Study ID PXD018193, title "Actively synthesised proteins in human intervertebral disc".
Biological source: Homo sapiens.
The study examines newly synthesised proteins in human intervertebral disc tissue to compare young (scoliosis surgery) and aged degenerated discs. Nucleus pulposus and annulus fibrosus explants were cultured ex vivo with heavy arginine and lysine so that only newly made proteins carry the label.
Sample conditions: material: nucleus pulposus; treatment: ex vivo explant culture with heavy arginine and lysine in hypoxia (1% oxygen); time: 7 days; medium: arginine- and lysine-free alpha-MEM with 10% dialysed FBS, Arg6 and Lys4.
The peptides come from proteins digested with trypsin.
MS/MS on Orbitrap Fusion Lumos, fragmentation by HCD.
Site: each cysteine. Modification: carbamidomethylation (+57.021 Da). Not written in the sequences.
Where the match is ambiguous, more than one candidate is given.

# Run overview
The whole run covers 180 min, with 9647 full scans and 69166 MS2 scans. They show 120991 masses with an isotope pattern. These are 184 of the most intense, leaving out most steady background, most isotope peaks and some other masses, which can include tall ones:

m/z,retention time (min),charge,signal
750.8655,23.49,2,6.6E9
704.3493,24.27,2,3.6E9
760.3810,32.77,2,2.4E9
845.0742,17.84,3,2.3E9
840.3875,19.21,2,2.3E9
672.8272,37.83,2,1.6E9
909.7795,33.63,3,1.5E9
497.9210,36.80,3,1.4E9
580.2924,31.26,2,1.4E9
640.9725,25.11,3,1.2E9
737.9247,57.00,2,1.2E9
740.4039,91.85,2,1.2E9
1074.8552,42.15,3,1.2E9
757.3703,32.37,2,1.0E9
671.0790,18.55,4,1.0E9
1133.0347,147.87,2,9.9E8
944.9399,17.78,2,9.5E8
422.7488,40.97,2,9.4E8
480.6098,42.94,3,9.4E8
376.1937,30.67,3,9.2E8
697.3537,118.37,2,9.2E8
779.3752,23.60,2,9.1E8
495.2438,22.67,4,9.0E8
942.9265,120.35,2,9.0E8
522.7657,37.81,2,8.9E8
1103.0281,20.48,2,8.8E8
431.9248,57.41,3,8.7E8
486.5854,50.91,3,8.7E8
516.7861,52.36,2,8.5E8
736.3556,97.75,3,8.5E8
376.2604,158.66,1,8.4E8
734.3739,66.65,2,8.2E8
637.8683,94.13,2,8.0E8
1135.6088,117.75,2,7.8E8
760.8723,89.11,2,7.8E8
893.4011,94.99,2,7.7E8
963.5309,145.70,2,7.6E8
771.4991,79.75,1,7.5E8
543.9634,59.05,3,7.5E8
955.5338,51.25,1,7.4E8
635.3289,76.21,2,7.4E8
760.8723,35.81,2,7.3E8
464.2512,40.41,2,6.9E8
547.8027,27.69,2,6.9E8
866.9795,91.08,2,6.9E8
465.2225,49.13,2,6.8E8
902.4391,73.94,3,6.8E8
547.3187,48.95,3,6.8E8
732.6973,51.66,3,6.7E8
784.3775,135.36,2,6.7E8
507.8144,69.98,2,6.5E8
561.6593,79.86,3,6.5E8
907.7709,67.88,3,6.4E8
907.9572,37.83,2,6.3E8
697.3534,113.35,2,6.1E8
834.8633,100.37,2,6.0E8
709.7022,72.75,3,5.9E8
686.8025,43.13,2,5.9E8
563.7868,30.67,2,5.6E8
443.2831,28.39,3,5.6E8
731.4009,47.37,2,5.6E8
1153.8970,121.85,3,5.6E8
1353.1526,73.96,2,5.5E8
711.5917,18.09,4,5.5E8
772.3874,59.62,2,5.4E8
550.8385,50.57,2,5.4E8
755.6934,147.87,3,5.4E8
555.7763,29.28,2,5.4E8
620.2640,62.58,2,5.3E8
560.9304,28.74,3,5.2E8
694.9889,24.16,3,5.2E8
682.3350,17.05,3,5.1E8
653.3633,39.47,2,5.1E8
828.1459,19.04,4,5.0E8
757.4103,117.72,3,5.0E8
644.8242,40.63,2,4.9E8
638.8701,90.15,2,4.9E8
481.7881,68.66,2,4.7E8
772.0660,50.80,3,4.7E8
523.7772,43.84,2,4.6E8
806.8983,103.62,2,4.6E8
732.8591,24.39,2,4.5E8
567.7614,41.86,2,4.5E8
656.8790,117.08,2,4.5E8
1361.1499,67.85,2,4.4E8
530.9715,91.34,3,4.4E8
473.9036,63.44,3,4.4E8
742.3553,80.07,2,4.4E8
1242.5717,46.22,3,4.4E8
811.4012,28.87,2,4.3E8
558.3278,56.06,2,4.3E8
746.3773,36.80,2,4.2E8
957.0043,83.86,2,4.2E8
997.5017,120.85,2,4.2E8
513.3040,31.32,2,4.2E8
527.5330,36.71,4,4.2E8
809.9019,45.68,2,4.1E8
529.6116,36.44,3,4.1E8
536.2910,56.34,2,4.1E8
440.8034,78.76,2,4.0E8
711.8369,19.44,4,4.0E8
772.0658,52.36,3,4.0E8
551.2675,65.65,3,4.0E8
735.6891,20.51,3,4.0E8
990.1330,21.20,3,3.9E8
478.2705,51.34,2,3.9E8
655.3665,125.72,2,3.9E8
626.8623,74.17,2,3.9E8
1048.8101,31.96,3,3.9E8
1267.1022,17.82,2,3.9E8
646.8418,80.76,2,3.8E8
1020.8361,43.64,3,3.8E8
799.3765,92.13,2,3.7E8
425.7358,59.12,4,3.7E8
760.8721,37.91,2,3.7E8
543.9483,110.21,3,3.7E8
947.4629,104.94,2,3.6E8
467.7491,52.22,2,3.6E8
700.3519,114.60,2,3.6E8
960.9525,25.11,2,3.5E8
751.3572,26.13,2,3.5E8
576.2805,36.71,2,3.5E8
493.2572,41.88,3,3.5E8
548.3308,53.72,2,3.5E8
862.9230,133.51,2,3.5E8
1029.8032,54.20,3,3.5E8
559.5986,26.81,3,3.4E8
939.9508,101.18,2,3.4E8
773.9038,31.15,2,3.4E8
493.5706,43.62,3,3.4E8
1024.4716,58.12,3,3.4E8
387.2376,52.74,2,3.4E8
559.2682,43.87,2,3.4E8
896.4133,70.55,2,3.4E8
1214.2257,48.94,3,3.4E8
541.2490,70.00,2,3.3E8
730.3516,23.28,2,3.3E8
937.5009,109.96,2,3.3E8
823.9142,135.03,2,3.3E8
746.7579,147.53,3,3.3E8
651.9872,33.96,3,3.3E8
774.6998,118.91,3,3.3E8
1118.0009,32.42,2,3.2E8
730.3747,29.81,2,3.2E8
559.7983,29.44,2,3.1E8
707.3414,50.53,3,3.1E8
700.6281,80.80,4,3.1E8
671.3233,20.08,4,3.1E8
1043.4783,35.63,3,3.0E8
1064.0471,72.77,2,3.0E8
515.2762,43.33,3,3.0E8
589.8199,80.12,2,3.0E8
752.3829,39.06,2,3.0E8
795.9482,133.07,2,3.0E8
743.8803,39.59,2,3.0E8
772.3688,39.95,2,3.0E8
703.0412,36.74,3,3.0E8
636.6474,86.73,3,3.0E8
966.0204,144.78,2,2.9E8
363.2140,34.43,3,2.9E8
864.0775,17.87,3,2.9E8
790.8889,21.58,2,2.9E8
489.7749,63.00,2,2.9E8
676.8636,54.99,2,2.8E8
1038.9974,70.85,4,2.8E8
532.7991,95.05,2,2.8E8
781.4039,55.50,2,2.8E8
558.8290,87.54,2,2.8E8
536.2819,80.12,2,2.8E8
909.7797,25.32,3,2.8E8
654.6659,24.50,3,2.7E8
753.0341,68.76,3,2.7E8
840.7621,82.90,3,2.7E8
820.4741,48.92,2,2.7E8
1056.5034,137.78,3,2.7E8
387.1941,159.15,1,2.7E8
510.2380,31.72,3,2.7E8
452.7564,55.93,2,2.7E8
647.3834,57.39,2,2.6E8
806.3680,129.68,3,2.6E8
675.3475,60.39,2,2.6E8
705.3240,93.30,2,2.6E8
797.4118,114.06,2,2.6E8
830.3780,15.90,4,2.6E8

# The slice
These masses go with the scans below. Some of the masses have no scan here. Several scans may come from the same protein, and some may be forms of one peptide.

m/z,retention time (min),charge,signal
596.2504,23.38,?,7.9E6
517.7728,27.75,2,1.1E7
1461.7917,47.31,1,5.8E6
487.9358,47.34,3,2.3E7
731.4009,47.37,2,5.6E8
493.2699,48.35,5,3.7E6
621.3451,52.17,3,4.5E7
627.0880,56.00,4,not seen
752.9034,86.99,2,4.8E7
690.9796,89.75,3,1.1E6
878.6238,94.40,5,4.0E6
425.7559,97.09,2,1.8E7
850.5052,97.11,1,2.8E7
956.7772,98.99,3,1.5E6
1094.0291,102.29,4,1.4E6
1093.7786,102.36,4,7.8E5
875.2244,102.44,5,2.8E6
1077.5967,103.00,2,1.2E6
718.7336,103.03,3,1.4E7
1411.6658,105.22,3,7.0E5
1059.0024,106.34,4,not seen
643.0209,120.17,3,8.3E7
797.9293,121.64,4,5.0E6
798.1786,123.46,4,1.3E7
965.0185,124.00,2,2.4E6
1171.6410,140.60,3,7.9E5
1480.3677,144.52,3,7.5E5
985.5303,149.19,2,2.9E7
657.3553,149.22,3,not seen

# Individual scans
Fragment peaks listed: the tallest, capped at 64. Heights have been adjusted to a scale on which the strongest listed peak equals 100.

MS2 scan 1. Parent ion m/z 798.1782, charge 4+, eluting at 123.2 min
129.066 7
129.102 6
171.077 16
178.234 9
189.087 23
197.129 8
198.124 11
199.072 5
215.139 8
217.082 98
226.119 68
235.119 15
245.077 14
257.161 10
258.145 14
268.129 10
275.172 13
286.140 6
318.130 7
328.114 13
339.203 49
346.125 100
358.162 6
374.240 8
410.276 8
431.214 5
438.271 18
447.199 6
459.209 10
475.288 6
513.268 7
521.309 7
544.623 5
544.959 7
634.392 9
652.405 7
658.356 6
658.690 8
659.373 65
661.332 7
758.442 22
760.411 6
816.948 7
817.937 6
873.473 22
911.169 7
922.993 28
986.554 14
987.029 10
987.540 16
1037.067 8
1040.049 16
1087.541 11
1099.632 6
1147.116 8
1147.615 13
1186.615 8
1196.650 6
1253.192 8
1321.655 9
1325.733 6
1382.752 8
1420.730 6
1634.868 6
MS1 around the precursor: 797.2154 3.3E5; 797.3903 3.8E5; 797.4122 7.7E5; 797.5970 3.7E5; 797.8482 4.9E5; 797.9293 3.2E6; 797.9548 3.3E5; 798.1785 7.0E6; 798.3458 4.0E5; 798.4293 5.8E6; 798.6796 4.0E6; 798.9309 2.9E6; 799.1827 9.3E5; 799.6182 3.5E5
Interpreted peaks: 129.10 -> y1-H2O+ | 189.09 -> a2+ | 197.13 -> int VP | 198.12 -> int PQ-CO | 199.07 -> b2-H2O+ | 215.14 -> int TL | 217.08 -> b2+ | 226.12 -> int PQ | 235.12 -> int PH | 245.08 -> int DE | 257.16 -> y2-H2O+ | 258.15 -> y2-NH3+ | 268.13 -> int PST-H2O | 275.17 -> y2+ | 286.14 -> int PST | 318.13 -> a3+ | 328.11 -> b3-H2O+ | 339.20 -> int LPQ | 346.13 -> b3+ | 358.16 -> int DEL | 374.24 -> y3+ | 431.21 -> a4+ | 438.27 -> int PQLV | 447.20 -> int PHPN(deam) | 459.21 -> b4+ | 475.29 -> y4+ | 513.27 -> int PSTVQ | 652.41 -> int PQLVTL | 659.37 -> y6+ | 758.44 -> y7+ | 760.41 -> y14++ | 816.95 -> y15++ | 873.47 -> y8+ | 922.99 -> y17++ | 986.55 -> y9+ | 1040.05 -> y19++ | 1099.63 -> y10+ | 1147.12 -> y21++ | 1147.62 -> y21++ 13C | 1196.65 -> y22++ | 1253.19 -> y23++ | 1325.73 -> y12+ | 1382.75 -> y13+
Leading candidate: TDELPQLVTLPHPN(deam)LHGPEILDVPSTVQK via the M+1 peak
Probability: 90%
Source protein: Fibronectin (FN1, P02751)

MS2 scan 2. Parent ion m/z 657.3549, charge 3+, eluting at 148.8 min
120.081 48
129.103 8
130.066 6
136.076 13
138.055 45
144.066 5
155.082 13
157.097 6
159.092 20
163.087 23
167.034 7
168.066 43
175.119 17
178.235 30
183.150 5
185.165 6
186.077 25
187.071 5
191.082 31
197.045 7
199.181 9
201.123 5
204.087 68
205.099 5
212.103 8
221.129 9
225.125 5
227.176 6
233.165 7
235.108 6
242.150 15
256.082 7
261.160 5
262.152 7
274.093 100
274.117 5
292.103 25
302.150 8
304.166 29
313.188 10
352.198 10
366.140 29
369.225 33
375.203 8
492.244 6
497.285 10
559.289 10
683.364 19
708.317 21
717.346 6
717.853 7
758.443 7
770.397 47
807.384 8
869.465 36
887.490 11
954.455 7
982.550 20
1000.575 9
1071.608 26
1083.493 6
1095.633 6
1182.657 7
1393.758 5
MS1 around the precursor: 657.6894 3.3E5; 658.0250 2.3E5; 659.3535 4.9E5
Interpreted peaks: 120.08 -> immonium F | 159.09 -> immonium W | 163.09 -> a1+ | 175.12 -> y1+ | 191.08 -> b1+ | 304.17 -> b2+ | 352.20 -> y3-NH3+ | 369.23 -> y3+ | 375.20 -> b3+ | 497.29 -> y4+ | 559.29 -> b5-H2O+ | 683.36 -> y5+ | 770.40 -> y6+ | 869.47 -> y7+ | 982.55 -> y8+ | 1095.63 -> y9+ | 1182.66 -> y10+ | 1393.76 -> y12+
Leading candidate: (carb)-FLATTPNSLLVSWQPPR
Probability: 90%
Source protein: Fibronectin (FN1, P02751)

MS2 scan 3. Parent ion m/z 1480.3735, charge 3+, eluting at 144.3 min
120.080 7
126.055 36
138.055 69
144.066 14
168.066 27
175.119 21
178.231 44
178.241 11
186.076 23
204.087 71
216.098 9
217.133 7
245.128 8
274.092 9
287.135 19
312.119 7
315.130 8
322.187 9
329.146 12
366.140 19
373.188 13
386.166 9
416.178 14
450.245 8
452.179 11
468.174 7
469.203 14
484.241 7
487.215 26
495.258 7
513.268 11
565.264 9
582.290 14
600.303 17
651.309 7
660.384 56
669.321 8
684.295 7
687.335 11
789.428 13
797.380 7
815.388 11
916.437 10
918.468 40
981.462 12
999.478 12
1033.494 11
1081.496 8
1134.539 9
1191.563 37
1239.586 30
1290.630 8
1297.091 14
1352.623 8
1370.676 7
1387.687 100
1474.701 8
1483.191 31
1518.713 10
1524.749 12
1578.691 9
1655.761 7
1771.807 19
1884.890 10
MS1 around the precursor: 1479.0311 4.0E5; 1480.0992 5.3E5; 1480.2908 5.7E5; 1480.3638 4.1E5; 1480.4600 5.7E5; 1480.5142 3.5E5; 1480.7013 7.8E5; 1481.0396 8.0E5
Interpreted peaks: 120.08 -> immonium F | 175.12 -> y1+ | 216.10 -> int SQ | 217.13 -> int PF-CO | 245.13 -> int PF | 287.14 -> b3+ | 315.13 -> int GQE | 322.19 -> y2+ | 329.15 -> int QEA | 373.19 -> int PFQ | 386.17 -> int GQEA | 416.18 -> b4+ | 450.25 -> y3+ | 469.20 -> b5-H2O+ | 487.22 -> b5+ | 582.29 -> b6-H2O+ | 600.30 -> b6+ | 660.38 -> y5+ | 669.32 -> b7-H2O+ | 687.34 -> b7+ | 789.43 -> y6+ | 797.38 -> b8-H2O+ | 815.39 -> b8+ | 916.44 -> b9+ | 918.47 -> y7+ | 1033.49 -> y8+ | 1134.54 -> y9+ | 1191.56 -> y10+ | 1239.59 -> y21++ | 1290.63 -> y11+ | 1297.09 -> y22++ | 1352.62 -> y23-NH3++ | 1387.69 -> y12+ | 1483.19 -> y25++ | 1518.71 -> y26++ | 1524.75 -> y13+ | 1771.81 -> y15+ | 1884.89 -> y16+
Leading candidate: TGQEALSQTTISWAPFQDTSEYIISCHPVGTDEEPLQFR
Probability: 99%
Source protein: Fibronectin (FN1, P02751)

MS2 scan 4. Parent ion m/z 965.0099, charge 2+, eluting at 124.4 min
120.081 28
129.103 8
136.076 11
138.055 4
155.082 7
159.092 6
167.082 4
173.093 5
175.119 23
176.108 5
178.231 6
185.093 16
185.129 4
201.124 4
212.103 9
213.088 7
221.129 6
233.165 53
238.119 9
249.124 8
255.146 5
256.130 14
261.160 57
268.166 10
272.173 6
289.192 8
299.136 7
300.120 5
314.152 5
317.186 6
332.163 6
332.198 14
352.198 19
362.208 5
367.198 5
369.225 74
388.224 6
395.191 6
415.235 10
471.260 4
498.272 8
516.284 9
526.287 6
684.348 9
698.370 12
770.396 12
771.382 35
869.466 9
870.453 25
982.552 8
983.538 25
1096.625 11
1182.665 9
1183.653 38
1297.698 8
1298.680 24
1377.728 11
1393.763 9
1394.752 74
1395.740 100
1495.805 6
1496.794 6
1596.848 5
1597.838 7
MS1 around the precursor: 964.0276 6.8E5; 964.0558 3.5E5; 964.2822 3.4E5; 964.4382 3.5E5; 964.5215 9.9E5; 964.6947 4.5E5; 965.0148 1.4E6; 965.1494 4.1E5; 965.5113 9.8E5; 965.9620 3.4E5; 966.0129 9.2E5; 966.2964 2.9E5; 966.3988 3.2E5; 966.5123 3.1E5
Interpreted peaks: 120.08 -> immonium F | 155.08 -> int AT-H2O | 159.09 -> immonium W | 173.09 -> int AT | 175.12 -> y1+ | 185.09 -> int PN(deam)-CO | 185.13 -> int LA | 201.12 -> int SL | 213.09 -> int PN(deam) | 233.17 -> a2+ | 255.15 -> y2-NH3+ | 261.16 -> b2+ | 272.17 -> y2+ | 300.12 -> int PN(deam)S | 332.20 -> b3+ | 352.20 -> y3-NH3+ | 369.23 -> y3+ | 415.24 -> b4-H2O+ | 498.27 -> y4+ | 516.28 -> b5-H2O+ | 526.29 -> int PN(deam)SLL | 684.35 -> y5+ | 698.37 -> y12++ | 771.38 -> y6+ | 870.45 -> y7+ | 983.54 -> y8+ | 1096.63 -> y9+ | 1183.65 -> y10+ | 1298.68 -> y11+ | 1377.73 -> y12-H2O+ | 1395.74 -> y12+ | 1496.79 -> y13+ | 1597.84 -> y14+
Leading candidate: FLATTPN(deam)SLLVSWQ(deam)PPR
Probability: 99%
Source protein: Fibronectin (FN1, P02751)

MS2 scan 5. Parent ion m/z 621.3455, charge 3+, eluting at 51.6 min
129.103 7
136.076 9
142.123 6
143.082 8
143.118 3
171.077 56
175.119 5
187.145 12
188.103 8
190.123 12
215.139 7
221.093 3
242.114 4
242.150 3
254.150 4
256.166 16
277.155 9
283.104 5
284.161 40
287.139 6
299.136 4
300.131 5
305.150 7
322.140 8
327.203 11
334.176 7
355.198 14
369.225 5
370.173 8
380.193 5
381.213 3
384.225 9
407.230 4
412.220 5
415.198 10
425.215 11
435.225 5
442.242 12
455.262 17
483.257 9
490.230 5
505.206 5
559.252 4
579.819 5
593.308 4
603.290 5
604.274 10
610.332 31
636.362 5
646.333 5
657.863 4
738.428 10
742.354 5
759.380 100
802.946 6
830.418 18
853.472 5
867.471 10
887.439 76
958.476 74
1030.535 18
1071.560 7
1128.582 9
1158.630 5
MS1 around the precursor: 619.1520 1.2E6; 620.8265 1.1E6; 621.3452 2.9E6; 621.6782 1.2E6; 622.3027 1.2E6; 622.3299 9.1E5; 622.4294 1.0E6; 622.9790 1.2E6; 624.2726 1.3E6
Interpreted peaks: no assignments
Leading candidate: no reliable match

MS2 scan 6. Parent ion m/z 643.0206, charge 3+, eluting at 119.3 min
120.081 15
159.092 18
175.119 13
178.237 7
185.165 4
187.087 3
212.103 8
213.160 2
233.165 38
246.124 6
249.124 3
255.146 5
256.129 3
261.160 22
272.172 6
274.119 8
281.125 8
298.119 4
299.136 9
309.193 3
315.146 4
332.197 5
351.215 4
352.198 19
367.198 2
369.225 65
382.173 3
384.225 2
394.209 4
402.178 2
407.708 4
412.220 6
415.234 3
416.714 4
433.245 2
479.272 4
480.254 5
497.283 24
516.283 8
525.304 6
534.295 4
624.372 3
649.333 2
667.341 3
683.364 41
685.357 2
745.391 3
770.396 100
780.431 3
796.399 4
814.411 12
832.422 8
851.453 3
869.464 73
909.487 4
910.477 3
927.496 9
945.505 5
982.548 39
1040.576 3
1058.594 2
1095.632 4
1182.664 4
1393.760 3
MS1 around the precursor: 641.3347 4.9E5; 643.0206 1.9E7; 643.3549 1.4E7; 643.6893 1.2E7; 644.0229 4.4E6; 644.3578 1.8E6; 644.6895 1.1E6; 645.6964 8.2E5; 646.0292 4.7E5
Relative to scan 4, the neutral mass is about 1.97 Da lighter. The peaks in common include that scan's b2+, b3+, y1+, y2+ and y3+. Shifted by that mass: that scan's y12+ to 1393.76.
Interpreted peaks: 120.08 -> immonium F | 159.09 -> immonium W | 175.12 -> y1+ | 185.17 -> int LV-CO | 212.10 -> int PN | 213.16 -> int LV | 233.17 -> a2+ | 246.12 -> int SW-CO | 255.15 -> y2-NH3+ | 261.16 -> b2+ | 272.17 -> y2+ | 274.12 -> int SW | 281.13 -> int PNS-H2O | 299.14 -> int PNS | 315.15 -> int WQ | 332.20 -> b3+ | 351.22 -> y3-H2O+ | 352.20 -> y3-NH3+ | 369.23 -> y3+ | 402.18 -> int SWQ | 412.22 -> int PNSL | 415.23 -> b4-H2O+ | 433.25 -> b4+ | 479.27 -> y4-H2O+ | 480.25 -> y4-NH3+ | 497.28 -> y4+ | 516.28 -> b5-H2O+ | 525.30 -> int PNSLL | 534.30 -> b5+ | 624.37 -> int PNSLLV | 683.36 -> y5+ | 745.39 -> b7+ | 770.40 -> y6+ | 814.41 -> b8-H2O+ | 832.42 -> b8+ | 851.45 -> y7-H2O+ | 869.46 -> y7+ | 927.50 -> b9-H2O+ | 945.51 -> b9+ | 982.55 -> y8+ | 1040.58 -> b10-H2O+ | 1058.59 -> b10+ | 1095.63 -> y9+ | 1182.66 -> y10+ | 1393.76 -> y12+
Leading candidate: FLATTPNSLLVSWQPPR
Probability: 99%
Source protein: Fibronectin (FN1, P02751)

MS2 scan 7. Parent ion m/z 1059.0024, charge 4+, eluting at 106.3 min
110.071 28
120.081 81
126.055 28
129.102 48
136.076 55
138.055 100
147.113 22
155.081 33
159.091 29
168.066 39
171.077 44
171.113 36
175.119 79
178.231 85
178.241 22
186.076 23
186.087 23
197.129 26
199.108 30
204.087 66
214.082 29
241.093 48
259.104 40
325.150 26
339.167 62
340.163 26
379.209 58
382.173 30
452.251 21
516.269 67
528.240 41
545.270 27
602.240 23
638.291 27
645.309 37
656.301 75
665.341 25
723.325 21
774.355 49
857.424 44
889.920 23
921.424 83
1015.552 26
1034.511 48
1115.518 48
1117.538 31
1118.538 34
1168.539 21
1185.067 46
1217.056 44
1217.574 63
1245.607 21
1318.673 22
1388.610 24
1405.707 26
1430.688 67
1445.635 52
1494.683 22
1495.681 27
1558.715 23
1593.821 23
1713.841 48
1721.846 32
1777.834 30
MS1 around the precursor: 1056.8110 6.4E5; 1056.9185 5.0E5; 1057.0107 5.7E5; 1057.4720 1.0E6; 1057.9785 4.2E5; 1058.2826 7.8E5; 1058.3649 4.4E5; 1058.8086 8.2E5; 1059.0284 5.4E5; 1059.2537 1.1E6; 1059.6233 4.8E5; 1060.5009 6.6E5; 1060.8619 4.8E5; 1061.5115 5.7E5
Interpreted peaks: 110.07 -> immonium H | 120.08 -> immonium F | 136.08 -> immonium Y | 171.11 -> a2+ | 175.12 -> y1+ | 199.11 -> b2+ | 379.21 -> y3+ | 516.27 -> y4+ | 528.24 -> int PGTSGQ | 645.31 -> y5+ | 665.34 -> b6-H2O+ | 723.33 -> b14++ | 774.36 -> y6+ | 921.42 -> y7+ | 1034.51 -> y8+ | 1115.52 -> b10+ | 1117.54 -> y9-CH4SO+ | 1118.54 -> y9-CH4SO+ 13C | 1168.54 -> y21++ | 1185.07 -> y22-CH4SO++ | 1217.06 -> y22++ | 1245.61 -> y10-CH4SO+ | 1388.61 -> b13+ | 1430.69 -> y12-CH4SO+ | 1445.64 -> b14+ | 1494.68 -> y12+ | 1495.68 -> y12+ 13C | 1558.72 -> b15+ | 1713.84 -> y15-CH4SO+ | 1777.83 -> y15+
Leading candidate: TPFVTHPGYDTGN(deam)GIQLPGTSGQQPSVGQQM(ox)IFEEHGFR via the M+1 peak
Probability: 90%
Source protein: Fibronectin (FN1, P02751)

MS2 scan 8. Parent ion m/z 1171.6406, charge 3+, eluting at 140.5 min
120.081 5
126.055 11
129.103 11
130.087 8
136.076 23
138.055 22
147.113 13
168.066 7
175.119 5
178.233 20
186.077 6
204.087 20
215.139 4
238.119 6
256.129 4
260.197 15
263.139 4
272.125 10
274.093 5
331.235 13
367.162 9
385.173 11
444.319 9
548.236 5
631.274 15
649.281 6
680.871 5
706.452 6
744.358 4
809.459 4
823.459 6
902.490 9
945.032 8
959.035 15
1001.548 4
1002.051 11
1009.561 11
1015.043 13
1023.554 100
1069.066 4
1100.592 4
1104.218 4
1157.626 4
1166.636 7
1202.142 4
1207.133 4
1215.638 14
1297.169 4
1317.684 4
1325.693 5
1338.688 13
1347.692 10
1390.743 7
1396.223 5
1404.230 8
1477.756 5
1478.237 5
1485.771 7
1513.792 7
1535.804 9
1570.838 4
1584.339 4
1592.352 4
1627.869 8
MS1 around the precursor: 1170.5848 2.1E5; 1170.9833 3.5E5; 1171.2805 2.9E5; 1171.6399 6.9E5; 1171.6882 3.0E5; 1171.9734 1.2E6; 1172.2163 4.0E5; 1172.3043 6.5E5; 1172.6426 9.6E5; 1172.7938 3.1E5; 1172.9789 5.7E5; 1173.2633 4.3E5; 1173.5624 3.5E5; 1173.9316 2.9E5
Interpreted peaks: 129.10 -> y1-H2O+ | 130.09 -> y1-NH3+ | 136.08 -> immonium Y | 147.11 -> y1+ | 215.14 -> int TI | 238.12 -> int PGT-H2O | 256.13 -> int PGT | 260.20 -> y2+ | 263.14 -> int YV | 272.13 -> b2+ | 331.24 -> y3+ | 385.17 -> int EPGT | 444.32 -> y4+ | 548.24 -> int PGTEY | 649.28 -> int PGTEYT | 680.87 -> b12++ | 706.45 -> y6+ | 823.46 -> b15++ | 902.49 -> b17++ | 959.04 -> b18++ | 1015.04 -> b19-NH3++ | 1023.55 -> b19++ | 1100.59 -> b21++ | 1207.13 -> b23-NH3++ | 1215.64 -> b23++ | 1297.17 -> b24++ | 1338.69 -> b25-H2O++ | 1347.69 -> b25++ | 1404.23 -> b26++ | 1485.77 -> b27++
Leading candidate: (carb)-EVVPRPRPGVTEATITGLEPGTEYTIYVIALK
Probability: 50%
Source protein: Fibronectin (FN1, P02751), if the peptide is right

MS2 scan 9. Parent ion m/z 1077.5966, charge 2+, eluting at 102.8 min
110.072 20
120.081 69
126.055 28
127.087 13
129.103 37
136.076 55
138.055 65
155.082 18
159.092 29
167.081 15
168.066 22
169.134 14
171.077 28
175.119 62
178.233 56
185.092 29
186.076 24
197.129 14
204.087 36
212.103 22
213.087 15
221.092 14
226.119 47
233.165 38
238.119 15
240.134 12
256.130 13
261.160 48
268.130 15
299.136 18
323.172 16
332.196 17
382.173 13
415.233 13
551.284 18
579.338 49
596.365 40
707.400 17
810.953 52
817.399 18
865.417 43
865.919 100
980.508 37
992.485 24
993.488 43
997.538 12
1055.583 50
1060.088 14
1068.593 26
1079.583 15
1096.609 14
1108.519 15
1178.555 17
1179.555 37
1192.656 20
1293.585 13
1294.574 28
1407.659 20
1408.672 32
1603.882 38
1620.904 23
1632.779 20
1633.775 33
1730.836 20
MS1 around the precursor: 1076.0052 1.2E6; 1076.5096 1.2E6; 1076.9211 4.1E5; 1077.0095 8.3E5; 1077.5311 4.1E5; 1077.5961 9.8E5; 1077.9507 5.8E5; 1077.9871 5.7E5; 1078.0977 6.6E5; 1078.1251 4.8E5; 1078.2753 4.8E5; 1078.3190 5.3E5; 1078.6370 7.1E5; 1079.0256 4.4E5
Compared with scan 6, the neutral mass is about 227.14 Da heavier. The peaks in common include that scan's b2+, b3+ and y1+. Shifted by that mass: scan 6's y3+ to 596.37 (y5+ here), y6+ to 997.54 (y8+ here), y7+ to 1096.61 (y9+ here), y12+ to 1620.90 (y14+ here).
Interpreted peaks: 120.08 -> immonium F | 159.09 -> immonium W | 175.12 -> y1+ | 233.17 -> a2+ | 261.16 -> b2+ | 299.14 -> int PNS | 323.17 -> int QPP | 332.20 -> b3+ | 415.23 -> b4-H2O+ | 579.34 -> y5-NH3+ | 596.37 -> y5+ | 707.40 -> y6-NH3+ | 810.95 -> y14++ | 980.51 -> y8-NH3+ | 997.54 -> y8+ | 1068.59 -> precursor-H2O++ | 1079.58 -> y9-NH3+ | 1096.61 -> y9+ | 1192.66 -> y10-NH3+ | 1603.88 -> y14-NH3+ | 1620.90 -> y14+
Leading candidate: FLATTPNSLLVSWQPPRAR
Probability: 90%
Source protein: Fibronectin (FN1, P02751)

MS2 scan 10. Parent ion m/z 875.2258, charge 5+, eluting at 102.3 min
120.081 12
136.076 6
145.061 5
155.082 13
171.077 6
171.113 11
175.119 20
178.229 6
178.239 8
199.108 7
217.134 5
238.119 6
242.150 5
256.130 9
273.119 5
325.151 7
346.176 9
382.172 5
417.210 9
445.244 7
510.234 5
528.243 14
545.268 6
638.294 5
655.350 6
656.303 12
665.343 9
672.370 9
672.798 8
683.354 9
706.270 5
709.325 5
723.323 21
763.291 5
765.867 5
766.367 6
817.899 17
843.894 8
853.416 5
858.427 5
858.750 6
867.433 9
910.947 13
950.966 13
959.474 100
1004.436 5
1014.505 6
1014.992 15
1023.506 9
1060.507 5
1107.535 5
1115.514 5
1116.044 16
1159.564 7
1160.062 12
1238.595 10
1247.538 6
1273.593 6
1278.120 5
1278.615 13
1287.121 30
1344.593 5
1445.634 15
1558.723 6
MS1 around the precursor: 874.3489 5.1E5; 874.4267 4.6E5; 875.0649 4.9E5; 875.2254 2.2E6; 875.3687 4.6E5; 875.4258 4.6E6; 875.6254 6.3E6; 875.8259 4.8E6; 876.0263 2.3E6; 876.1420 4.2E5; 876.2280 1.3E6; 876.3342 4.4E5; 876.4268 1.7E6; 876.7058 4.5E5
Interpreted peaks: 120.08 -> immonium F | 136.08 -> immonium Y | 145.06 -> int SG | 155.08 -> int PG | 171.11 -> a2+ | 175.12 -> y1+ | 199.11 -> b2+ | 238.12 -> int PGT-H2O | 242.15 -> int IQ | 256.13 -> int PGT | 273.12 -> int SGQ | 346.18 -> b3+ | 445.24 -> b4+ | 528.24 -> int PGTSGQ | 655.35 -> y5-NH3+ | 665.34 -> b6-H2O+ | 672.37 -> y5+ | 683.35 -> b6+ | 723.32 -> b14++ | 817.90 -> y13++ | 843.89 -> b16++ | 867.43 -> y14++ | 910.95 -> y15++ | 950.97 -> y16-NH3++ | 959.47 -> y16++ | 1014.51 -> y17-H2O++ | 1014.99 -> y17-NH3++ | 1023.51 -> y17++ | 1060.51 -> y8-NH3+ | 1107.54 -> y19-NH3++ | 1115.51 -> b10+ | 1116.04 -> y19++ | 1159.56 -> y20++ | 1160.06 -> y20++ 13C | 1238.60 -> y22++ | 1273.59 -> b12+ | 1278.12 -> y23-H2O++ | 1278.62 -> y23-NH3++ | 1287.12 -> y23++ | 1445.63 -> b14+ | 1558.72 -> b15+
Leading candidate: TPFVTHPGYDTGN(deam)GIQLPGTSGQQPSVGQQMIFEEHGFRR
Probability: 90%
Source protein: Fibronectin (FN1, P02751)

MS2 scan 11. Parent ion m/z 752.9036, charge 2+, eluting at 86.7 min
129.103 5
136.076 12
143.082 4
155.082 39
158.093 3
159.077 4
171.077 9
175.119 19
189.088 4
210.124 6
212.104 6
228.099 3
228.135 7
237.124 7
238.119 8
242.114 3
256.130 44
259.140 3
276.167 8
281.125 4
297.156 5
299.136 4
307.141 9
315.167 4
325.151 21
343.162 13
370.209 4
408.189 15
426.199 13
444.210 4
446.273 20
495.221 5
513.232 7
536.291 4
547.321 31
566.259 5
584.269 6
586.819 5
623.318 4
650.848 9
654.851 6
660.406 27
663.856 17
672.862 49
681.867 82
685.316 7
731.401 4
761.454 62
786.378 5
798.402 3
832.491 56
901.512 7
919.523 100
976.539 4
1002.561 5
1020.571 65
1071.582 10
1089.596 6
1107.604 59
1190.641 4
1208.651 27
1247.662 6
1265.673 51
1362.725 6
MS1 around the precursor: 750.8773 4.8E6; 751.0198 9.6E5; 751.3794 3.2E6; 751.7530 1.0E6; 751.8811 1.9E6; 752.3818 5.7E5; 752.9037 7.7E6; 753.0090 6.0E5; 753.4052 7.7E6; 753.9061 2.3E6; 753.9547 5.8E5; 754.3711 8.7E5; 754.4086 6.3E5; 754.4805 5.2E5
Interpreted peaks: 143.08 -> b1+ | 155.08 -> int PG | 158.09 -> y1-NH3+ | 159.08 -> int GT | 171.08 -> int TS-H2O | 175.12 -> y1+ | 189.09 -> int TS | 238.12 -> int PGT-H2O | 256.13 -> int PGT | 259.14 -> y2-NH3+ | 276.17 -> y2+ | 297.16 -> b3+ | 343.16 -> int PGTS | 444.21 -> int PGTST | 446.27 -> y4+ | 547.32 -> y5+ | 660.41 -> y6+ | 672.86 -> y14-H2O++ | 681.87 -> y14++ | 761.45 -> y7+ | 832.49 -> y8+ | 901.51 -> y9-H2O+ | 919.52 -> y9+ | 1002.56 -> y10-H2O+ | 1020.57 -> y10+ | 1089.60 -> y11-H2O+ | 1107.60 -> y11+ | 1190.64 -> y12-H2O+ | 1208.65 -> y12+ | 1247.66 -> y13-H2O+ | 1265.67 -> y13+ | 1362.73 -> y14+
Leading candidate: (carb)-VPGTSTSATLTGLTR
Probability: 85%
Source protein: Fibronectin (FN1, P02751)

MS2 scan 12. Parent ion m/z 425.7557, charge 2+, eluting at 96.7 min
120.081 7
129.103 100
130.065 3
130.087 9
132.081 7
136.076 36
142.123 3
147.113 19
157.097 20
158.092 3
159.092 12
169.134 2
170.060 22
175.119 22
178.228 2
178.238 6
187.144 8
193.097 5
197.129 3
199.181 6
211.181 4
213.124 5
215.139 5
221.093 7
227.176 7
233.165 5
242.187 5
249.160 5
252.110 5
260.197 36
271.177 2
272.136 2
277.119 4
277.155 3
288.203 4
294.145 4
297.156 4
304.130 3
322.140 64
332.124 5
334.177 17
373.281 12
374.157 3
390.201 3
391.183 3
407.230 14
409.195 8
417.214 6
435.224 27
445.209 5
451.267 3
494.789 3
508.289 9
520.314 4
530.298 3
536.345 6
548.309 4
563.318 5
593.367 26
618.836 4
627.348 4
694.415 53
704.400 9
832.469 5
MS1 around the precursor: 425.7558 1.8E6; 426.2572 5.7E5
Interpreted peaks: 129.10 -> a1+ | 130.09 -> y1-NH3+ | 136.08 -> immonium Y | 147.11 -> y1+ | 157.10 -> b1+ | 193.10 -> int GY-CO | 199.18 -> int II-CO | 221.09 -> int GY | 227.18 -> int II | 242.19 -> y2-H2O+ | 249.16 -> int YI-CO | 260.20 -> y2+ | 277.16 -> int YI | 297.16 -> b3-H2O+ | 304.13 -> int TGY-H2O | 322.14 -> int TGY | 334.18 -> int GYI | 373.28 -> y3+ | 435.22 -> int TGYI | 536.35 -> y4+ | 593.37 -> y5+ | 694.42 -> y6+ | 704.40 -> b6+
Leading candidate: (carb)-ITGYIIK
Probability: 90%
Source protein: Fibronectin (FN1, P02751)

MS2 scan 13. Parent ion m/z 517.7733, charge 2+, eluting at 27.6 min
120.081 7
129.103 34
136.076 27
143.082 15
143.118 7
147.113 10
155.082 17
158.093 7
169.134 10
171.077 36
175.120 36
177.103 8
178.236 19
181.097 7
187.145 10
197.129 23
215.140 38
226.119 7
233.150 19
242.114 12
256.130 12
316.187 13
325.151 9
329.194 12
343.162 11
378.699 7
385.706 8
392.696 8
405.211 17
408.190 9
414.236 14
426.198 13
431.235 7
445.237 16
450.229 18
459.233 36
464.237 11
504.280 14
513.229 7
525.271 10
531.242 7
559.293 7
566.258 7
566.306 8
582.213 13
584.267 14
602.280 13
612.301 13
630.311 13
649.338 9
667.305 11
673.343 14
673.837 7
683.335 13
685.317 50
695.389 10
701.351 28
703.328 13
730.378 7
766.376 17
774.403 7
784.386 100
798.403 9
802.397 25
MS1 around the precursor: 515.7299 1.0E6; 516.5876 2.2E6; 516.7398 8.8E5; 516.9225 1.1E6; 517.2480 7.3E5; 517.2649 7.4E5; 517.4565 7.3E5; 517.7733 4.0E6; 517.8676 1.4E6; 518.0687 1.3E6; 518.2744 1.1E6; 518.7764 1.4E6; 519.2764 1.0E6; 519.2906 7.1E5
Interpreted peaks: 169.13 -> a2+ | 197.13 -> b2+ | 215.14 -> y2-H2O+ | 233.15 -> y2+ | 256.13 -> int PGT | 316.19 -> y3-H2O+ | 343.16 -> int PGTS | 525.27 -> b6-H2O+ | 531.24 -> int PGTSTS | 612.30 -> b7-H2O+ | 630.31 -> b7+ | 683.34 -> b8-H2O+ | 701.35 -> b8+ | 774.40 -> a9+ | 784.39 -> b9-H2O+ | 802.40 -> b9+
Leading candidate: VPGTSTSATLT
Probability: 75%
Source protein: Fibronectin (FN1, P02751), if the peptide is right

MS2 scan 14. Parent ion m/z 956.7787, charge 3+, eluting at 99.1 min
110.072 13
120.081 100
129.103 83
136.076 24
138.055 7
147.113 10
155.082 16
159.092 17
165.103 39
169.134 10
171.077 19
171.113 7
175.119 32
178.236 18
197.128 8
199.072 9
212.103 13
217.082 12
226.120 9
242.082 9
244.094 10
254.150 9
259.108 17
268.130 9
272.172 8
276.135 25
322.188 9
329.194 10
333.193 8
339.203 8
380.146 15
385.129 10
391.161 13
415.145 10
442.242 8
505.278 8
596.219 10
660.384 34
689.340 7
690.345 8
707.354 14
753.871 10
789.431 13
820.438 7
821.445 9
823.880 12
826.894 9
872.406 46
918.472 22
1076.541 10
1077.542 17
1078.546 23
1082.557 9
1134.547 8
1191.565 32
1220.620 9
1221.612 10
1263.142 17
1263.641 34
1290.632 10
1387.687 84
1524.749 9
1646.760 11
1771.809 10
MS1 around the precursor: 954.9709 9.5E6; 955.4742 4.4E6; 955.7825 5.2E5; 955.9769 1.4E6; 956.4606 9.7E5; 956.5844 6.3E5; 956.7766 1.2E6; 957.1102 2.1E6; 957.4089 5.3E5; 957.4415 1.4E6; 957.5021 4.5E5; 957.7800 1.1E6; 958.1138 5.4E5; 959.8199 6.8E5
Against scan 3, the neutral mass is about 1570.78 Da lighter. The peaks in common include that scan's y6+, y7+, y9+, y10+, y11+, y12+, y13+ and y15+.
Interpreted peaks: 110.07 -> immonium H | 120.08 -> immonium F | 136.08 -> immonium Y | 169.13 -> int PV-CO | 175.12 -> y1+ | 197.13 -> int PV | 199.07 -> int DT-H2O | 217.08 -> int DT | 244.09 -> int QD | 254.15 -> int PVG | 259.11 -> b2-NH3+ | 276.14 -> b2+ | 322.19 -> y2+ | 339.20 -> int PLQ | 380.15 -> int SEY | 385.13 -> int SCH | 391.16 -> b3+ | 660.38 -> y5+ | 753.87 -> y13-H2O++ | 789.43 -> y6+ | 918.47 -> y7+ | 1134.55 -> y9+ | 1191.57 -> y10+ | 1290.63 -> y11+ | 1387.69 -> y12+ | 1524.75 -> y13+ | 1771.81 -> y15+
Leading candidate: FQDTSEYIISCHPVGTDEEPLQFR
Probability: 99%
Source protein: Fibronectin (FN1, P02751)

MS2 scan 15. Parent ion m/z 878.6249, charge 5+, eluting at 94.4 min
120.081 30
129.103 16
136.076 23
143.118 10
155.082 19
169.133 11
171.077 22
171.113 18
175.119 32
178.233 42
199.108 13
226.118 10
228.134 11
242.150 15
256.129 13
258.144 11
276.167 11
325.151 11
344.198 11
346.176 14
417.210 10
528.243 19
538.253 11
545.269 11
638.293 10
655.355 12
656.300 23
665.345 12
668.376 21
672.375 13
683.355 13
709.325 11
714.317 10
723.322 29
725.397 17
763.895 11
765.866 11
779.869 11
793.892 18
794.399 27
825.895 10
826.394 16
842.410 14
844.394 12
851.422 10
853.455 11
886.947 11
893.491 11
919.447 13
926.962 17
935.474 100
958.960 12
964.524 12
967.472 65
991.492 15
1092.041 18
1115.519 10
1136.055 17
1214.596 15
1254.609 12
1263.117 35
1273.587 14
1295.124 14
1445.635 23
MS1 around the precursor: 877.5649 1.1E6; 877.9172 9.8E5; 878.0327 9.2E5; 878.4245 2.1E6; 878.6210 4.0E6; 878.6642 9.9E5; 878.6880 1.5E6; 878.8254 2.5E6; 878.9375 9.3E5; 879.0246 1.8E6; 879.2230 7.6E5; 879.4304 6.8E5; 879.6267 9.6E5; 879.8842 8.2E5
Interpreted peaks: 120.08 -> immonium F | 136.08 -> immonium Y | 171.11 -> a2+ | 175.12 -> y1+ | 199.11 -> b2+ | 256.13 -> int PGT | 344.20 -> int PFV | 346.18 -> b3+ | 528.24 -> int PGTSGQ | 655.36 -> a6+ | 665.35 -> b6-H2O+ | 672.38 -> y5+ | 683.36 -> b6+ | 714.32 -> b14-H2O++ | 723.32 -> b14++ | 779.87 -> b15++ | 793.89 -> y13-CH4SO++ | 794.40 -> y13-CH4SO++ 13C | 825.90 -> y13++ | 826.39 -> y13++ 13C | 935.47 -> y16-CH4SO++ | 958.96 -> y16-NH3++ | 967.47 -> y16++ | 1115.52 -> b10+ | 1263.12 -> y23-CH4SO++ | 1273.59 -> b12+ | 1295.12 -> y23++ | 1445.64 -> b14+
Leading candidate: TPFVTHPGYDTGN(deam)GIQLPGTSGQQPSVGQQM(ox)IFEEHGFRR via the M+1 peak
Probability: 90%
Source protein: Fibronectin (FN1, P02751)

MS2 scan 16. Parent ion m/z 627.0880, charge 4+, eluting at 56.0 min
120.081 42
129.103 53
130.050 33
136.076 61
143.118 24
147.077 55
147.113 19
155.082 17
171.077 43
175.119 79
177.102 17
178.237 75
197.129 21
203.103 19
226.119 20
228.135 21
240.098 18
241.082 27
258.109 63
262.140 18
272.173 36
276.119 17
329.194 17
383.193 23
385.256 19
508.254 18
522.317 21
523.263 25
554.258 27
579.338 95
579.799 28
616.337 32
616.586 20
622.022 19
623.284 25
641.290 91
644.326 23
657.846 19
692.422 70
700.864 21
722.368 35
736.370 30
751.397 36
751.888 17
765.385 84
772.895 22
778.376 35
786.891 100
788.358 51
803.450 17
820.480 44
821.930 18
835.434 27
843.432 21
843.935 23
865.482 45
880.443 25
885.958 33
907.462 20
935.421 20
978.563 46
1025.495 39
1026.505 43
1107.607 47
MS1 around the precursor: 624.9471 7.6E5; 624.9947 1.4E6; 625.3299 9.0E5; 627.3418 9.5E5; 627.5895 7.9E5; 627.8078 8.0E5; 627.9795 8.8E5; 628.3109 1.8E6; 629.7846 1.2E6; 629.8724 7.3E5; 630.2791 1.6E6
Interpreted peaks: 136.08 -> immonium Y | 175.12 -> y1+ | 272.17 -> y2+ | 385.26 -> y3+ | 522.32 -> y4+ | 579.34 -> y5+ | 579.80 -> b9++ | 657.85 -> b11++ | 692.42 -> y6+ | 722.37 -> b12++ | 778.38 -> b13-NH3++ | 786.89 -> b13++ | 803.45 -> y7-NH3+ | 820.48 -> y7+ | 843.43 -> b14++ | 843.94 -> b14++ 13C | 907.46 -> b15++
Leading candidate: (carb)-HRPRPYPPNVGEEIQIGHIPR
Probability: 70%
Source protein: Fibronectin (FN1, P02751), if the peptide is right

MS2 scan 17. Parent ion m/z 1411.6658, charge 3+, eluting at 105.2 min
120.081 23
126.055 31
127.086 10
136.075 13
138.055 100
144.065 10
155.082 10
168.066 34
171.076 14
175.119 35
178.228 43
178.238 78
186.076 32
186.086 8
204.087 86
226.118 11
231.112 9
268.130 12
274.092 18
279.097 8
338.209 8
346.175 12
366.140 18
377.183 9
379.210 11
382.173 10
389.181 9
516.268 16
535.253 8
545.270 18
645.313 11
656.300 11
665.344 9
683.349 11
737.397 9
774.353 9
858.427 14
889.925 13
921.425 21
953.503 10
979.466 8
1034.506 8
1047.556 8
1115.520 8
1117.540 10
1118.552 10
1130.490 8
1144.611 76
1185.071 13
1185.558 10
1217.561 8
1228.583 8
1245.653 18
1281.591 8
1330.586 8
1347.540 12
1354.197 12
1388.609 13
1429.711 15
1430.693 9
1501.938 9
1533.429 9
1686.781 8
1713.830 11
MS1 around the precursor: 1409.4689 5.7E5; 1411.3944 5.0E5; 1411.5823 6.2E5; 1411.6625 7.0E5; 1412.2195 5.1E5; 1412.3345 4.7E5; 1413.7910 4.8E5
Interpreted peaks: 120.08 -> immonium F | 136.08 -> immonium Y | 175.12 -> y1+ | 346.18 -> b3+ | 379.21 -> y3+ | 516.27 -> y4+ | 645.31 -> y5+ | 665.34 -> b6-H2O+ | 683.35 -> b6+ | 774.35 -> y6+ | 921.43 -> y7+ | 1034.51 -> y8+ | 1115.52 -> b10+ | 1117.54 -> y9-CH4SO+ | 1118.55 -> y9-CH4SO+ 13C | 1185.56 -> y22-CH4SO++ | 1217.56 -> y22++ | 1388.61 -> b13+ | 1686.78 -> b16+
Leading candidate: TPFVTHPGYDTGN(deam)GIQLPGTSGQQPSVGQ(deam)QM(ox)IFEEHGFR
Probability: 25%
Runners-up: TPFVTHPGYDTGN(deam)GIQLPGTSGQQPSVGQQ(deam)M(ox)IFEEHGFR [20%]; TPFVTHPGYDTGN(deam)GIQLP(ox)GTSGQQPSVGQ(deam)QMIFEEHGFR [15%]; TPFVTHPGYDTGN(deam)GIQLPGTSGQQPSVGQQM(ox)IFEEHGFR via the M+1 peak [10%]
Source protein: Fibronectin (FN1, P02751), if the peptide is right

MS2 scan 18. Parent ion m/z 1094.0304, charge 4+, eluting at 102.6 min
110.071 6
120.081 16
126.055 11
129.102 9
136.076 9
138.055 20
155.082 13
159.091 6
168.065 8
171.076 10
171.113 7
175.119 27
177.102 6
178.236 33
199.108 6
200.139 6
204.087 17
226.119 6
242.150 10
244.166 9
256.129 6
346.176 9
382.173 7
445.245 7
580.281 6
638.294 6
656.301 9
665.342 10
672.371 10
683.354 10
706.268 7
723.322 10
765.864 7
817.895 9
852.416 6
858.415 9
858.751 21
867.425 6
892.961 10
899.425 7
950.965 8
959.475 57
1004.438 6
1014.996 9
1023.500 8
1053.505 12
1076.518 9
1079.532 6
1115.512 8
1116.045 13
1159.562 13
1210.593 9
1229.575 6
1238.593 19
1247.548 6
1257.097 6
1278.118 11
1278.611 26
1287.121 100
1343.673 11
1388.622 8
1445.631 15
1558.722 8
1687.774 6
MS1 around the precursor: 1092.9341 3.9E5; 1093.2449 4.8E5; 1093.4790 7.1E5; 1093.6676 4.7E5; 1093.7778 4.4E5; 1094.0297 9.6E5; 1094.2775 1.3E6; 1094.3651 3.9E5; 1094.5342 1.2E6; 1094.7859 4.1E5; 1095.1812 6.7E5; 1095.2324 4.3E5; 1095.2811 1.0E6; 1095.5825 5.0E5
Interpreted peaks: 110.07 -> immonium H | 120.08 -> immonium F | 136.08 -> immonium Y | 155.08 -> int PG | 171.11 -> a2+ | 175.12 -> y1+ | 199.11 -> b2+ | 226.12 -> int QP | 242.15 -> int IQ | 256.13 -> int PGT | 346.18 -> b3+ | 445.25 -> b4+ | 665.34 -> b6-H2O+ | 672.37 -> y5+ | 683.35 -> b6+ | 723.32 -> b14++ | 817.90 -> y13++ | 858.42 -> y23+++ | 858.75 -> y23+++ 13C | 867.43 -> y14++ | 950.97 -> y16-NH3++ | 959.48 -> y16++ | 1015.00 -> y17-NH3++ | 1023.50 -> y17++ | 1115.51 -> b10+ | 1116.05 -> y19++ | 1159.56 -> y20++ | 1238.59 -> y22++ | 1278.12 -> y23-H2O++ | 1278.61 -> y23-NH3++ | 1287.12 -> y23++ | 1343.67 -> y24++ | 1388.62 -> b13+ | 1445.63 -> b14+ | 1558.72 -> b15+
Leading candidate: TPFVTHPGYDTGN(deam)GIQLPGTSGQQPSVGQQMIFEEHGFRR via the M+1 peak
Probability: 90%
Source protein: Fibronectin (FN1, P02751)

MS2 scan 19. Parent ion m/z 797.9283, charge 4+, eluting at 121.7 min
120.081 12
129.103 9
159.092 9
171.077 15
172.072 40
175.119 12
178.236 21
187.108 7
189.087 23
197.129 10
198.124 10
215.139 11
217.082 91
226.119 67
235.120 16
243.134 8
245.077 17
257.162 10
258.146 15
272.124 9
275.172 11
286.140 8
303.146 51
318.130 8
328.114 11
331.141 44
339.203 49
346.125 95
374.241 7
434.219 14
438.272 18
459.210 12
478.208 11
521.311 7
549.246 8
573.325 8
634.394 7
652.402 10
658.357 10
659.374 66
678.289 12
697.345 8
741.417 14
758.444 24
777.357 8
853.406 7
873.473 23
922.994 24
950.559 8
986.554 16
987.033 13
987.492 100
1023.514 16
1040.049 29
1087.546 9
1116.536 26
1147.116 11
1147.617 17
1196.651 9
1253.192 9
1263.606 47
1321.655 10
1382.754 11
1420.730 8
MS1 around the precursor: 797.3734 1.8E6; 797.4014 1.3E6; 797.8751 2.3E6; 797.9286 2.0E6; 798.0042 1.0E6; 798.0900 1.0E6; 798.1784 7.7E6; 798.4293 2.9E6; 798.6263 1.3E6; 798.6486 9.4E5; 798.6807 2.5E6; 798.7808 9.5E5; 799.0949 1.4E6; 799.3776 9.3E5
Interpreted peaks: 129.10 -> y1-H2O+ | 189.09 -> a2+ | 217.08 -> b2+ | 257.16 -> y2-H2O+ | 258.15 -> y2-NH3+ | 275.17 -> y2+ | 286.14 -> int PST | 318.13 -> a3+ | 328.11 -> b3-H2O+ | 339.20 -> int LPQ | 346.13 -> b3+ | 374.24 -> y3+ | 438.27 -> int PQLV | 459.21 -> b4+ | 652.40 -> int PQLVTL | 659.37 -> y6+ | 697.35 -> int PHPN(deam)LH | 741.42 -> y7-NH3+ | 758.44 -> y7+ | 873.47 -> y8+ | 922.99 -> y17++ | 986.55 -> y9+ | 1040.05 -> y19++ | 1147.12 -> y21++ | 1147.62 -> y21++ 13C | 1196.65 -> y22++ | 1253.19 -> y23++ | 1382.75 -> y13+
Leading candidate: TDELPQLVTLPHPN(deam)LHGPEILDVPSTVQK
Probability: 90%
Source protein: Fibronectin (FN1, P02751)

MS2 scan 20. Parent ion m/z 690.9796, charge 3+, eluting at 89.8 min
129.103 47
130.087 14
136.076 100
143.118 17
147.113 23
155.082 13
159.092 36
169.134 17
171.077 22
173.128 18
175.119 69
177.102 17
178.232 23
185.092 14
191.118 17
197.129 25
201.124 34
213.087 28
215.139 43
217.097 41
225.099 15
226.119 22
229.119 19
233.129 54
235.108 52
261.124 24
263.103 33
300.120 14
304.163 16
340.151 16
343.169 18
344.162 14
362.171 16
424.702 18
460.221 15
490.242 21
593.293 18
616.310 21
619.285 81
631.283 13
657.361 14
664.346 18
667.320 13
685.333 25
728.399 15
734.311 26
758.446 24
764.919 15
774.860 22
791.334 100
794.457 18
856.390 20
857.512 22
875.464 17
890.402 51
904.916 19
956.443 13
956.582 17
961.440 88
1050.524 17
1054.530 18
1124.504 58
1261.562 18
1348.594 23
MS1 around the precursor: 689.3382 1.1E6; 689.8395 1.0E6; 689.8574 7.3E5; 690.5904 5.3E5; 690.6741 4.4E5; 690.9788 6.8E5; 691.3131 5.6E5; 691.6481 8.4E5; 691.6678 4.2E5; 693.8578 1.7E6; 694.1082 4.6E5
Interpreted peaks: 136.08 -> immonium Y | 159.09 -> immonium W | 173.13 -> int TV-CO | 175.12 -> y1+ | 185.09 -> int DP-CO | 201.12 -> int TV | 213.09 -> int DP | 225.10 -> int SH | 233.13 -> int PY-CO | 235.11 -> a2+ | 261.12 -> int PY | 263.10 -> b2+ | 304.16 -> y2+ | 344.16 -> int PYT-H2O | 362.17 -> int PYT | 490.24 -> y3+ | 619.29 -> y4+ | 631.28 -> y10++ | 685.33 -> int PYTVSH | 734.31 -> y5+ | 774.86 -> y13++ | 791.33 -> y6+ | 856.39 -> y14++ | 890.40 -> y7+ | 904.92 -> y15++ | 961.44 -> y8+ | 1124.50 -> y9+ | 1261.56 -> y10+ | 1348.59 -> y11+
Leading candidate: FDPYTVSHYAVGDEWER
Probability: 99%
Source protein: Fibronectin (FN1, P02751)

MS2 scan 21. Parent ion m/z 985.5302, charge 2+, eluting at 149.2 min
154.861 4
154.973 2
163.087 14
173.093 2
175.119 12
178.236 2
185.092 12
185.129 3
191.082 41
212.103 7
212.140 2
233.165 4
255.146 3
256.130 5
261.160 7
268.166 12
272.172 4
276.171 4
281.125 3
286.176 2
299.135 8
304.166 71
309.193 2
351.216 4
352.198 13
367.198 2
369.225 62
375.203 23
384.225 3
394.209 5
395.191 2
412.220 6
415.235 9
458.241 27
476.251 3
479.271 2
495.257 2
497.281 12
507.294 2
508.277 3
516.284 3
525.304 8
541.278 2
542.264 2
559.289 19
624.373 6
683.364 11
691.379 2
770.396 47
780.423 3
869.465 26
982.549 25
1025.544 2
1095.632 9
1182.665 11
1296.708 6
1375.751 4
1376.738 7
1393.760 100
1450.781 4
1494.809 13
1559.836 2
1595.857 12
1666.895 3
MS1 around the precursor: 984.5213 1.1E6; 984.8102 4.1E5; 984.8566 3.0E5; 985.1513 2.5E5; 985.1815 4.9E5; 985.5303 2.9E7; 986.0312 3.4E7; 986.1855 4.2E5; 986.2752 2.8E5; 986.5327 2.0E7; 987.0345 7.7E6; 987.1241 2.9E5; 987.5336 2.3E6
The same neutral mass as scan 2, in a different charge state and at about the same time. Recurring here: scan 2's y4+, y5+, y6+, y7+, y8+, y9+, y10+ and y12+.
Interpreted peaks: 163.09 -> a1+ | 173.09 -> int AT | 175.12 -> y1+ | 185.13 -> int LA | 191.08 -> b1+ | 212.10 -> int PN | 255.15 -> y2-NH3+ | 268.17 -> int LAT-H2O | 272.17 -> y2+ | 276.17 -> a2+ | 281.13 -> int PNS-H2O | 286.18 -> int LAT | 299.14 -> int PNS | 304.17 -> b2+ | 351.22 -> y3-H2O+ | 352.20 -> y3-NH3+ | 369.23 -> y3+ | 375.20 -> b3+ | 412.22 -> int PNSL | 458.24 -> b4-H2O+ | 476.25 -> b4+ | 479.27 -> y4-H2O+ | 497.28 -> y4+ | 525.30 -> int PNSLL | 559.29 -> b5-H2O+ | 624.37 -> int PNSLLV | 683.36 -> y5+ | 770.40 -> y6+ | 869.47 -> y7+ | 982.55 -> y8+ | 1095.63 -> y9+ | 1182.67 -> y10+ | 1296.71 -> y11+ | 1375.75 -> y12-H2O+ | 1376.74 -> y12-NH3+ | 1393.76 -> y12+ | 1494.81 -> y13+ | 1595.86 -> y14+ | 1666.90 -> y15+
Leading candidate: (carb)-FLATTPNSLLVSWQPPR
Probability: 90%
Source protein: Fibronectin (FN1, P02751)

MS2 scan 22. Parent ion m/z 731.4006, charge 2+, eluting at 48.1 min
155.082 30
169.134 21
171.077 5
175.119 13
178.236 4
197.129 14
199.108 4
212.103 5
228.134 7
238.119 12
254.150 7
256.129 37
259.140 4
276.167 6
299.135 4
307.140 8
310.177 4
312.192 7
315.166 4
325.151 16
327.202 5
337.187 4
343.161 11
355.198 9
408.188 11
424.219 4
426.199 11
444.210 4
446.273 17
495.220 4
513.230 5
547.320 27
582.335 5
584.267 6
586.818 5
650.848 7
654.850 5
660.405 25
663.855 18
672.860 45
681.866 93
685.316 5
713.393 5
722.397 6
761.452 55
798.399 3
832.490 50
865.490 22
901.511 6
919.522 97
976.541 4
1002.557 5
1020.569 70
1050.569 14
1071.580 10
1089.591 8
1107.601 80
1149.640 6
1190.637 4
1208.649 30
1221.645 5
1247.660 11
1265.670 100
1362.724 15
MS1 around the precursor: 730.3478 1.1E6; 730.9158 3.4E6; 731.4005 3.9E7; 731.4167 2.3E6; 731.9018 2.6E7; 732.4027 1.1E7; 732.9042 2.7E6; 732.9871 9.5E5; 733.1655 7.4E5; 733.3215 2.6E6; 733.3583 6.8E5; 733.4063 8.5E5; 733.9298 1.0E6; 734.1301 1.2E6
Relative to scan 11, this peptide measures about 43.01 Da lighter. The peaks in common include scan 11's y8+, y9+, y10+, y11+, y12+, y13+, y14+ and y14++. Shifted by that mass: that scan's b3+ to 254.15.
Interpreted peaks: 155.08 -> int PG | 169.13 -> a2+ | 175.12 -> y1+ | 197.13 -> b2+ | 238.12 -> int PGT-H2O | 254.15 -> b3+ | 256.13 -> int PGT | 259.14 -> y2-NH3+ | 276.17 -> y2+ | 327.20 -> a4+ | 337.19 -> b4-H2O+ | 343.16 -> int PGTS | 355.20 -> b4+ | 424.22 -> b5-H2O+ | 444.21 -> int PGTST | 446.27 -> y4+ | 547.32 -> y5+ | 660.41 -> y6+ | 672.86 -> y14-H2O++ | 681.87 -> y14++ | 722.40 -> precursor-H2O++ | 761.45 -> y7+ | 832.49 -> y8+ | 901.51 -> y9-H2O+ | 919.52 -> y9+ | 1002.56 -> y10-H2O+ | 1020.57 -> y10+ | 1089.59 -> y11-H2O+ | 1107.60 -> y11+ | 1190.64 -> y12-H2O+ | 1208.65 -> y12+ | 1247.66 -> y13-H2O+ | 1265.67 -> y13+ | 1362.72 -> y14+
Leading candidate: VPGTSTSATLTGLTR
Probability: 99%
Source protein: Fibronectin (FN1, P02751)

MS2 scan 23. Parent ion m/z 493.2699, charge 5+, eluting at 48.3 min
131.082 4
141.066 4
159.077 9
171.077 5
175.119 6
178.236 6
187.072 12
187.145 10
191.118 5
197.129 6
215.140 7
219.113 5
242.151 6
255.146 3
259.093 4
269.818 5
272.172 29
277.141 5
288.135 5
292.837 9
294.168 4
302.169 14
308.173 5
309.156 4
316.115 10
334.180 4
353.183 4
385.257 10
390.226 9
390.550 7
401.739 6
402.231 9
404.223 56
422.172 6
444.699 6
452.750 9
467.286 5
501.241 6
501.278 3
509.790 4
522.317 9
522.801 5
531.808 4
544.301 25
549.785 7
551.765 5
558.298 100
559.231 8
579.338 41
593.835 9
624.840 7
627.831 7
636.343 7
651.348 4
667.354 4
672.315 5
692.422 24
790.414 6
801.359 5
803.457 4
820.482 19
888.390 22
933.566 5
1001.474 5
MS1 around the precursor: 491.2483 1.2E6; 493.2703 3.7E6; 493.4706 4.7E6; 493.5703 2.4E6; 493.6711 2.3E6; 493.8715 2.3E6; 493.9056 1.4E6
Interpreted peaks: 159.08 -> int GE-CO | 175.12 -> y1+ | 187.07 -> int GE | 242.15 -> int IQ | 255.15 -> y2-NH3+ | 259.09 -> int EE | 269.82 -> b6+++ | 272.17 -> y2+ | 277.14 -> b2-NH3+ | 294.17 -> b2+ | 302.17 -> b7+++ | 308.17 -> int IGH | 309.16 -> int PPN | 316.12 -> int GEE | 385.26 -> y3+ | 402.23 -> y7-NH3++ | 404.22 -> b6++ | 452.75 -> b7++ | 467.29 -> y8++ | 501.28 -> b8++ | 522.32 -> y4+ | 522.80 -> y9-H2O++ | 531.81 -> y9++ | 549.79 -> b9-NH3++ | 558.30 -> b9++ | 579.34 -> y5+ | 624.84 -> y11++ | 627.83 -> b11-NH3++ | 636.34 -> b11++ | 692.42 -> y6+ | 790.41 -> b6-NH3+ | 803.46 -> y7-NH3+ | 820.48 -> y7+ | 933.57 -> y8+
Leading candidate: HRPRPYPPNVGEEIQIGHIPR
Probability: 99%
Source protein: Fibronectin (FN1, P02751)

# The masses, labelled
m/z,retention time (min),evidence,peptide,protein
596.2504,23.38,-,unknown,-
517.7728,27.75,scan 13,VPGTSTSATLT (uncertain),"FN1, if the peptide is right"
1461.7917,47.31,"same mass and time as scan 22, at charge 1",VPGTSTSATLTGLTR,FN1
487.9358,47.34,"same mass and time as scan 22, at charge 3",VPGTSTSATLTGLTR,FN1
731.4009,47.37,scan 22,VPGTSTSATLTGLTR,FN1
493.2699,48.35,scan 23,HRPRPYPPNVGEEIQIGHIPR,FN1
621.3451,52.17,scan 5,unknown,-
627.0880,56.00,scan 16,(carb)-HRPRPYPPNVGEEIQIGHIPR (uncertain),"FN1, if the peptide is right"
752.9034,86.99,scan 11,(carb)-VPGTSTSATLTGLTR,FN1
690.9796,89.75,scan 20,FDPYTVSHYAVGDEWER,FN1
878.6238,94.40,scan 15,TPFVTHPGYDTGN(deam)GIQLPGTSGQQPSVGQQM(ox)IFEEHGFRR via the M+1 peak,FN1
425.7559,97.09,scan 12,(carb)-ITGYIIK,FN1
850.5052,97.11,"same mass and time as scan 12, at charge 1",(carb)-ITGYIIK,FN1
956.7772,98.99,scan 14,FQDTSEYIISCHPVGTDEEPLQFR,FN1
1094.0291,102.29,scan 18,TPFVTHPGYDTGN(deam)GIQLPGTSGQQPSVGQQMIFEEHGFRR via the M+1 peak,FN1
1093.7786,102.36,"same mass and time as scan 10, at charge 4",TPFVTHPGYDTGN(deam)GIQLPGTSGQQPSVGQQMIFEEHGFRR,FN1
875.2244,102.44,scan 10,TPFVTHPGYDTGN(deam)GIQLPGTSGQQPSVGQQMIFEEHGFRR,FN1
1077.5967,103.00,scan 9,FLATTPNSLLVSWQPPRAR,FN1
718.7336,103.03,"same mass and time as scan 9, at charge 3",FLATTPNSLLVSWQPPRAR,FN1
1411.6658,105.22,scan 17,TPFVTHPGYDTGN(deam)GIQLPGTSGQQPSVGQ(deam)QM(ox)IFEEHGFR (only a guess),"FN1, if the peptide is right"
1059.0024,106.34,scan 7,TPFVTHPGYDTGN(deam)GIQLPGTSGQQPSVGQQM(ox)IFEEHGFR via the M+1 peak,FN1
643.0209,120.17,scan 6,FLATTPNSLLVSWQPPR,FN1
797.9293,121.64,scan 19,TDELPQLVTLPHPN(deam)LHGPEILDVPSTVQK,FN1
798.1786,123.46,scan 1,TDELPQLVTLPHPN(deam)LHGPEILDVPSTVQK via the M+1 peak,FN1
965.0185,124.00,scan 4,FLATTPN(deam)SLLVSWQ(deam)PPR,FN1
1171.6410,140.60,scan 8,(carb)-EVVPRPRPGVTEATITGLEPGTEYTIYVIALK (only a guess),"FN1, if the peptide is right"
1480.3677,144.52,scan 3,TGQEALSQTTISWAPFQDTSEYIISCHPVGTDEEPLQFR,FN1
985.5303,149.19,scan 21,(carb)-FLATTPNSLLVSWQPPR,FN1
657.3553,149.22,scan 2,(carb)-FLATTPNSLLVSWQPPR,FN1

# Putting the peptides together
- Scans 1, 2, 3, 4, 6, 7, 9, 10, 11, 12, 14, 15, 18, 19, 20, 21, 22 and 23: 11 peptides of Fibronectin (FN1, P02751). These scans cover residues 2002-2027, 2082-2150, 2162-2182, 2202-2255 and 2298-2314 of its 2477 residues. Scans 8, 13, 16 and 17 may belong here too.